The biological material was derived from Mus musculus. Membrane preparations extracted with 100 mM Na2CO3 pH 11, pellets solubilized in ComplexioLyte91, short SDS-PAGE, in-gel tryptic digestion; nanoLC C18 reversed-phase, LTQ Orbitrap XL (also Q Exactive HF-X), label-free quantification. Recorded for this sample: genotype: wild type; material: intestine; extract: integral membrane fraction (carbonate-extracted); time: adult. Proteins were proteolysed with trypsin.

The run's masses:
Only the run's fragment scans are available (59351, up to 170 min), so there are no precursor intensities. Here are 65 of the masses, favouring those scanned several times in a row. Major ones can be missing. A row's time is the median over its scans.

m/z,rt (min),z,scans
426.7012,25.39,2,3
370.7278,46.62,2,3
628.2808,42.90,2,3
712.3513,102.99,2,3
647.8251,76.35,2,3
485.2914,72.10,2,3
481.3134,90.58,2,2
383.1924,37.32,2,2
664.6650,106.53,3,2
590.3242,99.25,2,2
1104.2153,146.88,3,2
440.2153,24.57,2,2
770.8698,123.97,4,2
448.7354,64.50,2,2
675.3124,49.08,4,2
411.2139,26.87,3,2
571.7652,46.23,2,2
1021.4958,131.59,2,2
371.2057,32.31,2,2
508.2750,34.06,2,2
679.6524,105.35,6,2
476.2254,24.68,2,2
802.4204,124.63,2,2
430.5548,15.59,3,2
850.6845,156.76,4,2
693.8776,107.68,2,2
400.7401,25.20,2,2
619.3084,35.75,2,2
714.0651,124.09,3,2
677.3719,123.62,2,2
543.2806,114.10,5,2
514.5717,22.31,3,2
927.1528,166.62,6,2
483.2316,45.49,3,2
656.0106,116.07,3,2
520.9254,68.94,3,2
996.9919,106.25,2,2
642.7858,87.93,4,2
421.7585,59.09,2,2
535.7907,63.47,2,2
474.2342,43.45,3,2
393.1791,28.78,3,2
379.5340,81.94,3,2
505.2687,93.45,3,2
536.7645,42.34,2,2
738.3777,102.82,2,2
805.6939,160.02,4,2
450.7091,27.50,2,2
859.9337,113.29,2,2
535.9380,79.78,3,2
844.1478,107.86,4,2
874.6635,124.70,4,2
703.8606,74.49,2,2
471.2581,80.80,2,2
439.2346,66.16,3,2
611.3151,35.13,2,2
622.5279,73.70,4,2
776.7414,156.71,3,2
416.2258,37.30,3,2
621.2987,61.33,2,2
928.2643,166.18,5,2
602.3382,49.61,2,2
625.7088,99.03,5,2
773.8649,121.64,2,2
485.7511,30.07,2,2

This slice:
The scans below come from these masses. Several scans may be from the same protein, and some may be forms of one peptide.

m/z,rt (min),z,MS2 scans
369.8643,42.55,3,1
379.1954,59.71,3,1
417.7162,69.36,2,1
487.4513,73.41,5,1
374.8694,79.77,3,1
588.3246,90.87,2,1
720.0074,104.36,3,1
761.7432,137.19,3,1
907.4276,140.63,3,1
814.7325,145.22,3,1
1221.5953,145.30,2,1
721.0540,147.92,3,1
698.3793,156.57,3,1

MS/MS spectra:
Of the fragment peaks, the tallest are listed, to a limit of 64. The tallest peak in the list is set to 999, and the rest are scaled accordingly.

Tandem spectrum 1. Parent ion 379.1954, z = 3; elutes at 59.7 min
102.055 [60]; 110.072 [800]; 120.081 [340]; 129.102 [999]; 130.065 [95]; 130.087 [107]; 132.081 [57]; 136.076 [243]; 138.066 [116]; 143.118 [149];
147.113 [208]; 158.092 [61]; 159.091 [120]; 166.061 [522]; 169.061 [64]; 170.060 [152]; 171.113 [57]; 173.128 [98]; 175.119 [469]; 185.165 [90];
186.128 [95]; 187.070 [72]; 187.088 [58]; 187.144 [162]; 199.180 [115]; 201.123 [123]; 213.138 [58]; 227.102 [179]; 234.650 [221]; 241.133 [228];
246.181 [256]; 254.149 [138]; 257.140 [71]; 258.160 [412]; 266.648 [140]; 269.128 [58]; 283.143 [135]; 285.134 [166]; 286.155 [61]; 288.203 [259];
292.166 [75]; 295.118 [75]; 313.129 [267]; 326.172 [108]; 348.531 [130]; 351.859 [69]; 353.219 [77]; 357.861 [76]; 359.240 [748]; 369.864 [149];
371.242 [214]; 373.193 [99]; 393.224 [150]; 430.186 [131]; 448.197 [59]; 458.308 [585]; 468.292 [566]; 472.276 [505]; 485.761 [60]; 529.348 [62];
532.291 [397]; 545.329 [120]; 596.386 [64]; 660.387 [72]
Ions assigned: 175.119 [y1] | 288.203 [y2] | 532.291 [y4] | 266.648 [y4++] | 660.387 [y5] | 485.761 [y7++] | 166.061 [b1] | 313.129 [b2] | 158.092 [y1-NH3] | 371.242 [y3-CH4SO] | 468.292 [y4-CH4SO] | 234.650 [y4-CH4SO++] | 596.386 [y5-CH4SO] | 295.118 [b2-H2O] | 138.066 [a1] | 285.134 [a2] | 448.197 [a3] | 357.861 [p-CH4SO+++] | 373.193 [p-H2O+++] | 110.072 [immonium H] | 120.081 [immonium F] | 136.076 [immonium Y]
Possible peptides:
1) (+27.99)-HFYKPM(+15.99)LR [0.80]
From: Diacylglycerol O-acyltransferase 1 (Dgat1, Q9Z2A7), if the peptide is right

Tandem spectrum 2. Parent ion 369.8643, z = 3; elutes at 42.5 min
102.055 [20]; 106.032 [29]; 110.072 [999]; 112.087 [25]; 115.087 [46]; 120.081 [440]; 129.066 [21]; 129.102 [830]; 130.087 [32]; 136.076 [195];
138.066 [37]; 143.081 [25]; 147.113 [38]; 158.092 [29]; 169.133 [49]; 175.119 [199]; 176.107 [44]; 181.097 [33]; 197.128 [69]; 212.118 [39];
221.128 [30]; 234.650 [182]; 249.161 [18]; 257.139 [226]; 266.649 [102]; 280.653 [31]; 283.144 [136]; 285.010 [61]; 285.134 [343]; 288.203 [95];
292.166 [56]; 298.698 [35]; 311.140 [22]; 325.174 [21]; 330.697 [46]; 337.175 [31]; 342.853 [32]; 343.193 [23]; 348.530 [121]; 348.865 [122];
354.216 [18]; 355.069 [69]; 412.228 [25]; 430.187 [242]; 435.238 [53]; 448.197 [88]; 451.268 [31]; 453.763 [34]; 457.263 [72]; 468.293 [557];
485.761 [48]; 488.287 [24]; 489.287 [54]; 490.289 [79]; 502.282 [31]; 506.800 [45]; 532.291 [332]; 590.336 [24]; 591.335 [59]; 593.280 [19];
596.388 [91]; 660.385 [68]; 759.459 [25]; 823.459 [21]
Ions assigned: 175.119 [y1] | 288.203 [y2] | 435.238 [y3] | 532.291 [y4] | 266.649 [y4++] | 660.385 [y5] | 330.697 [y5++] | 412.228 [y6++] | 485.761 [y7++] | 285.134 [b2] | 448.197 [b3] | 337.175 [b5++] | 158.092 [y1-NH3] | 468.293 [y4-CH4SO] | 234.650 [y4-CH4SO++] | 596.388 [y5-CH4SO] | 298.698 [y5-CH4SO++] | 453.763 [y7-CH4SO++] | 430.187 [b3-H2O] | 257.139 [a2] | 348.530 [p-CH4SO+++] | 283.144 [FY-CO internal] | 292.166 [YK internal] | 311.140 [FY internal] | 110.072 [immonium H] | 112.087 [immonium R-NH3] | 120.081 [immonium F] | 136.076 [immonium Y] | 348.865 [p-CH4SO+++ M+1]
Possible peptides:
1) HFYKPM(+15.99)LR [0.99]
From: Diacylglycerol O-acyltransferase 1 (Dgat1, Q9Z2A7)

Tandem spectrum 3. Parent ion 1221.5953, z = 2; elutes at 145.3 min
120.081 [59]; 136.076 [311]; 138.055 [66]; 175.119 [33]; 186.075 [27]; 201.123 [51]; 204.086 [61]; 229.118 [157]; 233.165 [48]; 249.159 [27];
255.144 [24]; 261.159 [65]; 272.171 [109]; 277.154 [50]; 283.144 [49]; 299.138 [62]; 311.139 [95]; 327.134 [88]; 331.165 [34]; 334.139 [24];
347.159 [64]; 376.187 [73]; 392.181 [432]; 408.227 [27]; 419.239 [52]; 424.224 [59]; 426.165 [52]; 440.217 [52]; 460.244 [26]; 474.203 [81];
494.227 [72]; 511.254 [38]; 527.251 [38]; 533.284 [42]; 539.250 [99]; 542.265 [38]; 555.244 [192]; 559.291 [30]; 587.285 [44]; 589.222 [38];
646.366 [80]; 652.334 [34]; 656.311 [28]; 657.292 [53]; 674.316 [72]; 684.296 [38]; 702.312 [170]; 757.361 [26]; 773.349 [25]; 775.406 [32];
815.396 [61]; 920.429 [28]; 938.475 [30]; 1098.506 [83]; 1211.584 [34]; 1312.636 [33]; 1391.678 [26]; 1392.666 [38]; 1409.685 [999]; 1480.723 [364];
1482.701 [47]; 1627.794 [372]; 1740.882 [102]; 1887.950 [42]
Ions assigned: 175.119 [y1] | 272.171 [y2] | 419.239 [y3] | 533.284 [y4] | 646.366 [y5] | 775.406 [y6] | 938.475 [y7] | 1098.506 [y8] | 1211.584 [y9] | 1312.636 [y10] | 1409.685 [y11] | 1480.723 [y12] | 1627.794 [y13] | 1740.882 [y14] | 1887.950 [y15] | 229.118 [b2] | 392.181 [b3] | 555.244 [b4] | 702.312 [b5] | 815.396 [b6] | 255.144 [y2-NH3] | 1391.678 [y11-H2O] | 1392.666 [y11-NH3] | 684.296 [b5-H2O] | 201.123 [a2] | 527.251 [a4] | 674.316 [a5] | 233.165 [FI-CO internal] | 249.159 [LY-CO internal] | 261.159 [FI internal] | 277.154 [LY internal] | 283.144 [YF-CO internal] | 299.138 [YY-CO internal] | 311.139 [YF internal] | 327.134 [YY internal] | 408.227 [FIF internal] | 424.224 [YFI internal] | 440.217 [LYY internal] | 474.203 [YYF internal] | 587.285 [LYYF internal] | 120.081 [immonium F] | 136.076 [immonium Y]
Possible peptides:
1) DLYYFIFAPTLC(+57.02)YELNFPR [0.99]
From: Diacylglycerol O-acyltransferase 1 (Dgat1, Q9Z2A7)

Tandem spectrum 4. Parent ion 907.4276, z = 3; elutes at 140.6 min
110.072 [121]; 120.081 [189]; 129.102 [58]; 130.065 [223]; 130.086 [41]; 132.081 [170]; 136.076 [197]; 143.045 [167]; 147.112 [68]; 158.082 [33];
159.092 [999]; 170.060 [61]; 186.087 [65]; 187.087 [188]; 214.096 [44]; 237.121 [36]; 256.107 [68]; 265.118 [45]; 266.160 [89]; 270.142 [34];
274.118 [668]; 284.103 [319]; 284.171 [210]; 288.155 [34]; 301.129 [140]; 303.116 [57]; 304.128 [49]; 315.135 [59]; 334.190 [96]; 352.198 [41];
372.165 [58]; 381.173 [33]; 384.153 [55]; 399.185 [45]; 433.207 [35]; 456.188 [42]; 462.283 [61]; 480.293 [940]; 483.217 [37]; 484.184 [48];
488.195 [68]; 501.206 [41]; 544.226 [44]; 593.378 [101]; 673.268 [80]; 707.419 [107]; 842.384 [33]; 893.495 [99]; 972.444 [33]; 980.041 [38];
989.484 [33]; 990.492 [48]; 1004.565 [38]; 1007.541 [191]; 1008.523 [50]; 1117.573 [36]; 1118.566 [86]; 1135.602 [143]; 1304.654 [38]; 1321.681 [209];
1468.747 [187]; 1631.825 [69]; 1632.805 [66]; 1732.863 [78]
Ions assigned: 147.112 [y1] | 284.171 [y2] | 480.293 [y4] | 593.378 [y5] | 707.419 [y6] | 893.495 [y7] | 1007.541 [y8] | 1135.602 [y9] | 1321.681 [y10] | 1468.747 [y11] | 1631.825 [y12] | 1732.863 [y13] | 488.195 [b3] | 673.268 [b5] | 129.102 [y1-H2O] | 130.086 [y1-NH3] | 266.160 [y2-H2O] | 462.283 [y4-H2O] | 1118.566 [y9-NH3] | 1304.654 [y10-NH3] | 284.103 [b2-H2O] | 274.118 [a2] | 186.087 [NA internal] | 237.121 [TY-CO internal] | 265.118 [TY internal] | 270.142 [SVT-H2O internal] | 288.155 [SVT internal] | 301.129 [WN internal] | 372.165 [WNA internal] | 501.206 [WNAE internal] | 110.072 [immonium H] | 120.081 [immonium F] | 136.076 [immonium Y] | 159.092 [immonium W]
Possible peptides:
1) DWWNAESVTYFWQNWNIPVHK [0.98]
From: Diacylglycerol O-acyltransferase 1 (Dgat1, Q9Z2A7)

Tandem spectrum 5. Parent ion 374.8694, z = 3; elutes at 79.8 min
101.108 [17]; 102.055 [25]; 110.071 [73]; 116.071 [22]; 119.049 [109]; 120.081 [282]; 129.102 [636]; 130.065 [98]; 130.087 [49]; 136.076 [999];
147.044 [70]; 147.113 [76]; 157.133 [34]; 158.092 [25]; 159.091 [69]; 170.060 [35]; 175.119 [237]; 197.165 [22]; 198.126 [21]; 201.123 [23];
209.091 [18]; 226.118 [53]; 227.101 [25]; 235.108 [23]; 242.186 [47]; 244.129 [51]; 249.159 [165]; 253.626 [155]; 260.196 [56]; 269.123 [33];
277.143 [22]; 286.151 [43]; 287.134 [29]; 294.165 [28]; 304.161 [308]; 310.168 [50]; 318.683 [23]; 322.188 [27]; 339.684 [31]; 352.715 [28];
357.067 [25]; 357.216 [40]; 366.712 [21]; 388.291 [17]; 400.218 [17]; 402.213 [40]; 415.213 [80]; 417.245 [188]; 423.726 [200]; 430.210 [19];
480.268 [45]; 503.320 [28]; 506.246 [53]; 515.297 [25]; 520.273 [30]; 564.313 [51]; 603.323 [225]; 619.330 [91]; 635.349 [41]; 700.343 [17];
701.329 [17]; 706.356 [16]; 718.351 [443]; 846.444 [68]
Ions assigned: 175.119 [y1] | 304.161 [y2] | 417.245 [y3] | 603.323 [y4] | 718.351 [y5] | 846.444 [y6] | 423.726 [y6++] | 480.268 [y7++] | 520.273 [b4] | 706.356 [b5] | 158.092 [y1-NH3] | 286.151 [y2-H2O] | 287.134 [y2-NH3] | 400.218 [y3-NH3] | 700.343 [y5-H2O] | 701.329 [y5-NH3] | 415.213 [y6-NH3++] | 249.159 [a2] | 242.186 [IK internal] | 244.129 [KD internal] | 430.210 [KDW internal] | 101.108 [immonium K] | 102.055 [immonium E] | 136.076 [immonium Y] | 159.091 [immonium W]
Possible peptides:
1) YIKDWLER [0.99]
From: Sodium/bile acid cotransporter 7 (Slc10a7, Q5PT53)

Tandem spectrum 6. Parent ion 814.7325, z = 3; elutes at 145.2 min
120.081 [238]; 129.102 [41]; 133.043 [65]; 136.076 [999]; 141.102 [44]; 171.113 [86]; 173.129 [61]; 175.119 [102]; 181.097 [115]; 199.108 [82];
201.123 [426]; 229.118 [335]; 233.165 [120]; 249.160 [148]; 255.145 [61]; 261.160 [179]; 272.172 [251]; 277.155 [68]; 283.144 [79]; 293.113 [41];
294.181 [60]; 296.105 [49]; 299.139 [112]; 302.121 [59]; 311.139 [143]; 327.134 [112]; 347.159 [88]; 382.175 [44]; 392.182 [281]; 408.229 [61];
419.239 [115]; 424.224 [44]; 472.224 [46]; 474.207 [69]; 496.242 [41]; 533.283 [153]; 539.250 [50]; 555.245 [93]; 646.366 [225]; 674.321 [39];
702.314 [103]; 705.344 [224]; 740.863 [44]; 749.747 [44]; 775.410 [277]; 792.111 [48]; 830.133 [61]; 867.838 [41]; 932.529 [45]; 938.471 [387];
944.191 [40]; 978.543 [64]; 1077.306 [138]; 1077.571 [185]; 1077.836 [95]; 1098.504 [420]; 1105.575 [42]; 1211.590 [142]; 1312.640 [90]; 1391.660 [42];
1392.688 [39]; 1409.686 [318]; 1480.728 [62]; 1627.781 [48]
Same neutral mass as scan 3, at another charge and at about the same time. The peaks in common include that scan's y6, y7, y8, y9, y10, y11, y12 and y13.
Ions assigned: 175.119 [y1] | 272.172 [y2] | 419.239 [y3] | 533.283 [y4] | 646.366 [y5] | 775.410 [y6] | 938.471 [y7] | 1098.504 [y8] | 1211.590 [y9] | 1312.640 [y10] | 1409.686 [y11] | 705.344 [y11++] | 1480.728 [y12] | 740.863 [y12++] | 1627.781 [y13] | 229.118 [b2] | 392.182 [b3] | 555.245 [b4] | 702.314 [b5] | 255.145 [y2-NH3] | 201.123 [a2] | 674.321 [a5] | 171.113 [PT-CO internal] | 181.097 [PT-H2O internal] | 199.108 [PT internal] | 233.165 [FI-CO internal] | 249.160 [LY-CO internal] | 261.160 [FI internal] | 277.155 [LY internal] | 283.144 [YF-CO internal] | 293.113 [YE internal] | 299.139 [YY-CO internal] | 311.139 [YF internal] | 327.134 [YY internal] | 408.229 [FIF internal] | 424.224 [YFI internal] | 472.224 [PTLC(+57.02) internal] | 120.081 [immonium F] | 133.043 [immonium C(cam)] | 136.076 [immonium Y]
Possible peptides:
1) DLYYFIFAPTLC(+57.02)YELNFPR [0.99]
From: Diacylglycerol O-acyltransferase 1 (Dgat1, Q9Z2A7)

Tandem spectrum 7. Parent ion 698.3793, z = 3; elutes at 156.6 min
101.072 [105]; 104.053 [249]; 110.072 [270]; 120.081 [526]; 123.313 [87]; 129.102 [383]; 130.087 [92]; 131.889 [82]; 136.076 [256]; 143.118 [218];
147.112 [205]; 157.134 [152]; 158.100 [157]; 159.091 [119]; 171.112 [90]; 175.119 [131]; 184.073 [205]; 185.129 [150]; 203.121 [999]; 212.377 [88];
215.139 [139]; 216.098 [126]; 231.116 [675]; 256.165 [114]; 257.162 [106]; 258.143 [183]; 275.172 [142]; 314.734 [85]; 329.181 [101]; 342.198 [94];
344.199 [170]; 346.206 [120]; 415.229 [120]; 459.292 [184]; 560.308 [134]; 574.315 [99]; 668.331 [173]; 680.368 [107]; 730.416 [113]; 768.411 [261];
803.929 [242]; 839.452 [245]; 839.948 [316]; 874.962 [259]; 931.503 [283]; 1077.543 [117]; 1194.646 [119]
Ions assigned: none
Possible peptides: unassigned

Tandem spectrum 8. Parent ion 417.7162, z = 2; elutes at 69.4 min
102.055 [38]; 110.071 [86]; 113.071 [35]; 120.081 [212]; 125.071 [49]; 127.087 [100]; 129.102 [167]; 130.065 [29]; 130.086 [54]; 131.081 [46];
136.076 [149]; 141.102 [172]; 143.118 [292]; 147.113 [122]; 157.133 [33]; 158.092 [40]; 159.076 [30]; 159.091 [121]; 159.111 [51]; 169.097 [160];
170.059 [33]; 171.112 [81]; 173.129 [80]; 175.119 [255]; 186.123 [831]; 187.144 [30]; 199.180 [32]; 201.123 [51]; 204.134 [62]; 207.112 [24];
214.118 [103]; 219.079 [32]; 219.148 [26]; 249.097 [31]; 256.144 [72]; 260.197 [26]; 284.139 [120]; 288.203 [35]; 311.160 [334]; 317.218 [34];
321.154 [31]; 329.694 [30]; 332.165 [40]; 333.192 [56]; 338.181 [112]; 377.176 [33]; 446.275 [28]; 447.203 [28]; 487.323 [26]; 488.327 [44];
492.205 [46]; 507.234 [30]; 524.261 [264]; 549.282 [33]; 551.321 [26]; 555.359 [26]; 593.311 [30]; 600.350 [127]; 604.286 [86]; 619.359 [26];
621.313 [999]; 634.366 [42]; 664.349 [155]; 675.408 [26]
Ions assigned: none
Possible peptides: none found

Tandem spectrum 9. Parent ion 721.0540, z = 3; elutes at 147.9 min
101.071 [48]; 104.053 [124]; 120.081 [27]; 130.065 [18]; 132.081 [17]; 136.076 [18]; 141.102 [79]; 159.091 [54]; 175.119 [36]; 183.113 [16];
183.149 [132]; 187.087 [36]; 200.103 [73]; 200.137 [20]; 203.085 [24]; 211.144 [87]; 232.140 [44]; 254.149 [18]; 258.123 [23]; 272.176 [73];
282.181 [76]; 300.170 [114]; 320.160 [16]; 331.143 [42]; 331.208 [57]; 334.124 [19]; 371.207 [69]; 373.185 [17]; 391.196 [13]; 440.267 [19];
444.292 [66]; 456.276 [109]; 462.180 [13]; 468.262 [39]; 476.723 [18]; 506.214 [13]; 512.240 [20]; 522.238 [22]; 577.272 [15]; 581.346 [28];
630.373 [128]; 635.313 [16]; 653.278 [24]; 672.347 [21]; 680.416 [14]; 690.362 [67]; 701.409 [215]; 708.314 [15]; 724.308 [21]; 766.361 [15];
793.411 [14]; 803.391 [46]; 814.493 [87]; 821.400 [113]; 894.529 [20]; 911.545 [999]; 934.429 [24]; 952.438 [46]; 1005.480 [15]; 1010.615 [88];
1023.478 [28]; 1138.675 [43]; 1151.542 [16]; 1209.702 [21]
Ions assigned: 175.119 [y1] | 232.140 [y2] | 331.208 [y3] | 444.292 [y4] | 630.373 [y5] | 701.409 [y6] | 814.493 [y7] | 911.545 [y8] | 456.276 [y8++] | 1010.615 [y9] | 1138.675 [y10] | 1209.702 [y11] | 300.170 [b2] | 371.207 [b3] | 690.362 [b6] | 821.400 [b7] | 952.438 [b8] | 1023.478 [b9] | 1151.542 [b10] | 672.347 [b6-H2O] | 803.391 [b7-H2O] | 934.429 [b8-H2O] | 272.176 [a2] | 793.411 [a7] | 183.149 [PL-CO internal] | 200.103 [AQ internal] | 203.085 [AM internal] | 211.144 [PL internal] | 258.123 [WA internal] | 282.181 [PLA internal] | 320.160 [AFT internal] | 331.143 [MAQ internal] | 334.124 [AMM internal] | 391.196 [AFTA internal] | 462.180 [MMAQ internal] | 468.262 [PLAW internal] | 581.346 [PLAWI internal] | 680.416 [PLAWIV internal] | 101.071 [immonium Q] | 104.053 [immonium M] | 120.081 [immonium F] | 159.091 [immonium W]
Possible peptides:
1) LWAFTAMMAQVPLAWIVGR [0.99]
From: Diacylglycerol O-acyltransferase 1 (Dgat1, Q9Z2A7)

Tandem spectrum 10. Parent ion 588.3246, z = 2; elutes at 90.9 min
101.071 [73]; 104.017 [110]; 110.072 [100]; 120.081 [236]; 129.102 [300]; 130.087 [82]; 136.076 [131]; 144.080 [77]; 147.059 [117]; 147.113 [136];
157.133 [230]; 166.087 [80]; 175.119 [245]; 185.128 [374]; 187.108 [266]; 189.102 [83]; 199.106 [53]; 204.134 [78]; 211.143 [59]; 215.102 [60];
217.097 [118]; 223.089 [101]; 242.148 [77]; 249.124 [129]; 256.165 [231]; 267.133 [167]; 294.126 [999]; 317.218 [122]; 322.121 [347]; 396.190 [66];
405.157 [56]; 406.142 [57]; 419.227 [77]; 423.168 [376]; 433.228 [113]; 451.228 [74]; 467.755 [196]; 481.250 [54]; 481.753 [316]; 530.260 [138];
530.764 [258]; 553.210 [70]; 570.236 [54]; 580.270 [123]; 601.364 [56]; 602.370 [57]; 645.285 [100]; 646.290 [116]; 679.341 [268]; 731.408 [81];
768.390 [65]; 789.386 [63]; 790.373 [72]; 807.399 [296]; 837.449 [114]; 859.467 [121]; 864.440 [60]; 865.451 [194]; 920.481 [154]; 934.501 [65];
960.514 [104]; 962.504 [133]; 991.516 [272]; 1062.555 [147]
Ions assigned: 175.119 [y1] | 451.228 [y3] | 580.270 [y4] | 679.341 [y5] | 807.399 [y6] | 920.481 [y7] | 991.516 [y8] | 1062.555 [y9] | 185.128 [b2] | 256.165 [b3] | 789.386 [y6-H2O] | 790.373 [y6-NH3] | 157.133 [a2] | 101.071 [immonium Q] | 120.081 [immonium F]
Possible peptides:
1) IAALQVEFER [0.99]
From: Peroxisomal targeting signal 1 receptor (Pex5, O09012)

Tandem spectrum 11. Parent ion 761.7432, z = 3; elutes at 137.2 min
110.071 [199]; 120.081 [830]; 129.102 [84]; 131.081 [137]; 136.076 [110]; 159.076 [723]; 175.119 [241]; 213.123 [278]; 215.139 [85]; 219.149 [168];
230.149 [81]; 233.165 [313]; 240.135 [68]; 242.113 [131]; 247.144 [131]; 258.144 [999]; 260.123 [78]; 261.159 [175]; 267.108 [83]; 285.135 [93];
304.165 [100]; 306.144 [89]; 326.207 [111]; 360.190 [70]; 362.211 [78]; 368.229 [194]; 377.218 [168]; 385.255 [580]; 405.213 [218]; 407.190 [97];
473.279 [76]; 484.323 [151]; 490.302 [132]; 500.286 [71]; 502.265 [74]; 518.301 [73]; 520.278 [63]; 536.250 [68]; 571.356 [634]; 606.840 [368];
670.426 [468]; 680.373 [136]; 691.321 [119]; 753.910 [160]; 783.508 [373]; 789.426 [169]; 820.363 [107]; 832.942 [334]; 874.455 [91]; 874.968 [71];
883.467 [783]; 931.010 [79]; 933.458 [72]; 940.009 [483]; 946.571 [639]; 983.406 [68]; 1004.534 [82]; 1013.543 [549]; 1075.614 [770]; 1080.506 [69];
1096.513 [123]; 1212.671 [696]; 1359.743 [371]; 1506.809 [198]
Ions assigned: 175.119 [y1] | 385.255 [y3] | 484.323 [y4] | 571.356 [y5] | 670.426 [y6] | 783.508 [y7] | 946.571 [y8] | 1075.614 [y9] | 1212.671 [y10] | 606.840 [y10++] | 1359.743 [y11] | 680.373 [y11++] | 1506.809 [y12] | 753.910 [y12++] | 789.426 [y13++] | 832.942 [y14++] | 883.467 [y15++] | 940.009 [y16++] | 1013.543 [y17++] | 159.076 [b2] | 258.144 [b3] | 405.213 [b4] | 518.301 [b5] | 368.229 [y3-NH3] | 874.455 [y15-H2O++] | 931.010 [y16-H2O++] | 1004.534 [y17-H2O++] | 240.135 [b3-H2O] | 500.286 [b5-H2O] | 131.081 [a2] | 230.149 [a3] | 377.218 [a4] | 490.302 [a5] | 215.139 [LT internal] | 219.149 [VF-CO internal] | 233.165 [FL-CO internal] | 242.113 [TSA-H2O internal] | 247.144 [VF internal] | 260.123 [TSA internal] | 261.159 [FL internal] | 267.108 [HE internal] | 285.135 [FH internal] | 304.165 [GVF internal] | 306.144 [SAF internal] | 407.190 [TSAF internal] | 110.071 [immonium H] | 120.081 [immonium F] | 136.076 [immonium Y]
Possible peptides:
1) TGVFLTSAFFHEYLVSVPLR [0.99]
From: Diacylglycerol O-acyltransferase 1 (Dgat1, Q9Z2A7)

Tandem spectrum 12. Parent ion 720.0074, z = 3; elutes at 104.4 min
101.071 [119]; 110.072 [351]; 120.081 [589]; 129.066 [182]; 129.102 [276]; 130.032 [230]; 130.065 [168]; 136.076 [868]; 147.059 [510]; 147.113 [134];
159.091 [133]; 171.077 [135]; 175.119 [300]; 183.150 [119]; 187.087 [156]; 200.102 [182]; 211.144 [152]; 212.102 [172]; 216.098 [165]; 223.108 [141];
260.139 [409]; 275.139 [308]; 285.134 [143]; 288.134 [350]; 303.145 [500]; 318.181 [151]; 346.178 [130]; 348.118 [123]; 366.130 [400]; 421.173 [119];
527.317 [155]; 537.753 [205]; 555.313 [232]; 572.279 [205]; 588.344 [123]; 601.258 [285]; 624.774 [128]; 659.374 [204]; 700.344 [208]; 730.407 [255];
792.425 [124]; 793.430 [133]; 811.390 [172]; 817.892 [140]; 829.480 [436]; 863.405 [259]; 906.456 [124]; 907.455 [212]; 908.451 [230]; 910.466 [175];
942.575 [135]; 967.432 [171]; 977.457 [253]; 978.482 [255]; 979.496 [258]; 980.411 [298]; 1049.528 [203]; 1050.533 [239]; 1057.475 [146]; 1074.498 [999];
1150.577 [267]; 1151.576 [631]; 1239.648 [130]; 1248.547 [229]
Ions assigned: 175.119 [y1] | 572.279 [y4] | 700.344 [y5] | 863.405 [y6] | 977.457 [y7] | 1074.498 [y8] | 537.753 [y8++] | 1248.547 [y9] | 624.774 [y9++] | 216.098 [b2] | 601.258 [b5] | 811.390 [b7] | 910.466 [b8] | 1057.475 [y8-NH3] | 101.071 [immonium Q] | 120.081 [immonium F] | 136.076 [immonium Y]
Possible peptides:
1) SQQQEPLVC(+71.04)PNYQSYFR [0.90]

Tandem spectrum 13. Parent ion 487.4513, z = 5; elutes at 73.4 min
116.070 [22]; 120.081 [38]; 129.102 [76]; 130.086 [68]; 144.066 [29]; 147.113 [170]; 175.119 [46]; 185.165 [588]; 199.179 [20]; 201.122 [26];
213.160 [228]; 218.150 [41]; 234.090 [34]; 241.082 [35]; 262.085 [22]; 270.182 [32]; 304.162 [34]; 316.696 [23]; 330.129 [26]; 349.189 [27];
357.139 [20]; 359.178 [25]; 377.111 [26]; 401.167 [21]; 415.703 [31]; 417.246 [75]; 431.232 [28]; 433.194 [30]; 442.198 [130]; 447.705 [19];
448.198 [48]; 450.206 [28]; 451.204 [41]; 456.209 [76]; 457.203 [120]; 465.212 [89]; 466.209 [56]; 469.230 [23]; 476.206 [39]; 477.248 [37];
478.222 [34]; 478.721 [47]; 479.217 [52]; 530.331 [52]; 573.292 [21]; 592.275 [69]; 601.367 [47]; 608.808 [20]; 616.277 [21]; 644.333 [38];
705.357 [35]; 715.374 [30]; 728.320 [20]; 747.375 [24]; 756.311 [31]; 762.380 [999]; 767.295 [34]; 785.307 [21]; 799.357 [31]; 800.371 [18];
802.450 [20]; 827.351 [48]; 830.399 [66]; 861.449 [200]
Ions assigned: none
Possible peptides: none found

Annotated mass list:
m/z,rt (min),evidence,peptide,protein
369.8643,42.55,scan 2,HFYKPM(+15.99)LR,Dgat1
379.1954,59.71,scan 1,(+27.99)-HFYKPM(+15.99)LR (uncertain),"Dgat1, if the peptide is right"
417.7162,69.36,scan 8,unknown,-
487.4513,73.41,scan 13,unknown,-
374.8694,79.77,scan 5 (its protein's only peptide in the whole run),YIKDWLER,Slc10a7 (rests on one peptide)
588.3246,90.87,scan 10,IAALQVEFER,Pex5
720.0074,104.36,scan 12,SQQQEPLVC(+71.04)PNYQSYFR,-
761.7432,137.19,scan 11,TGVFLTSAFFHEYLVSVPLR,Dgat1
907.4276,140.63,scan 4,DWWNAESVTYFWQNWNIPVHK,Dgat1
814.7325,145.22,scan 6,DLYYFIFAPTLC(+57.02)YELNFPR,Dgat1
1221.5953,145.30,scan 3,DLYYFIFAPTLC(+57.02)YELNFPR,Dgat1
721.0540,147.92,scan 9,LWAFTAMMAQVPLAWIVGR,Dgat1
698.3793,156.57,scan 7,unknown,-

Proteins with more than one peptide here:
- Scans 2, 3, 4, 6, 9 and 11: 5 peptides of Diacylglycerol O-acyltransferase 1 (Dgat1, Q9Z2A7). These scans cover residues 262-280, 374-394, 399-406, 416-435 and 439-457 of its 498 residues. Scan 1 may belong here too.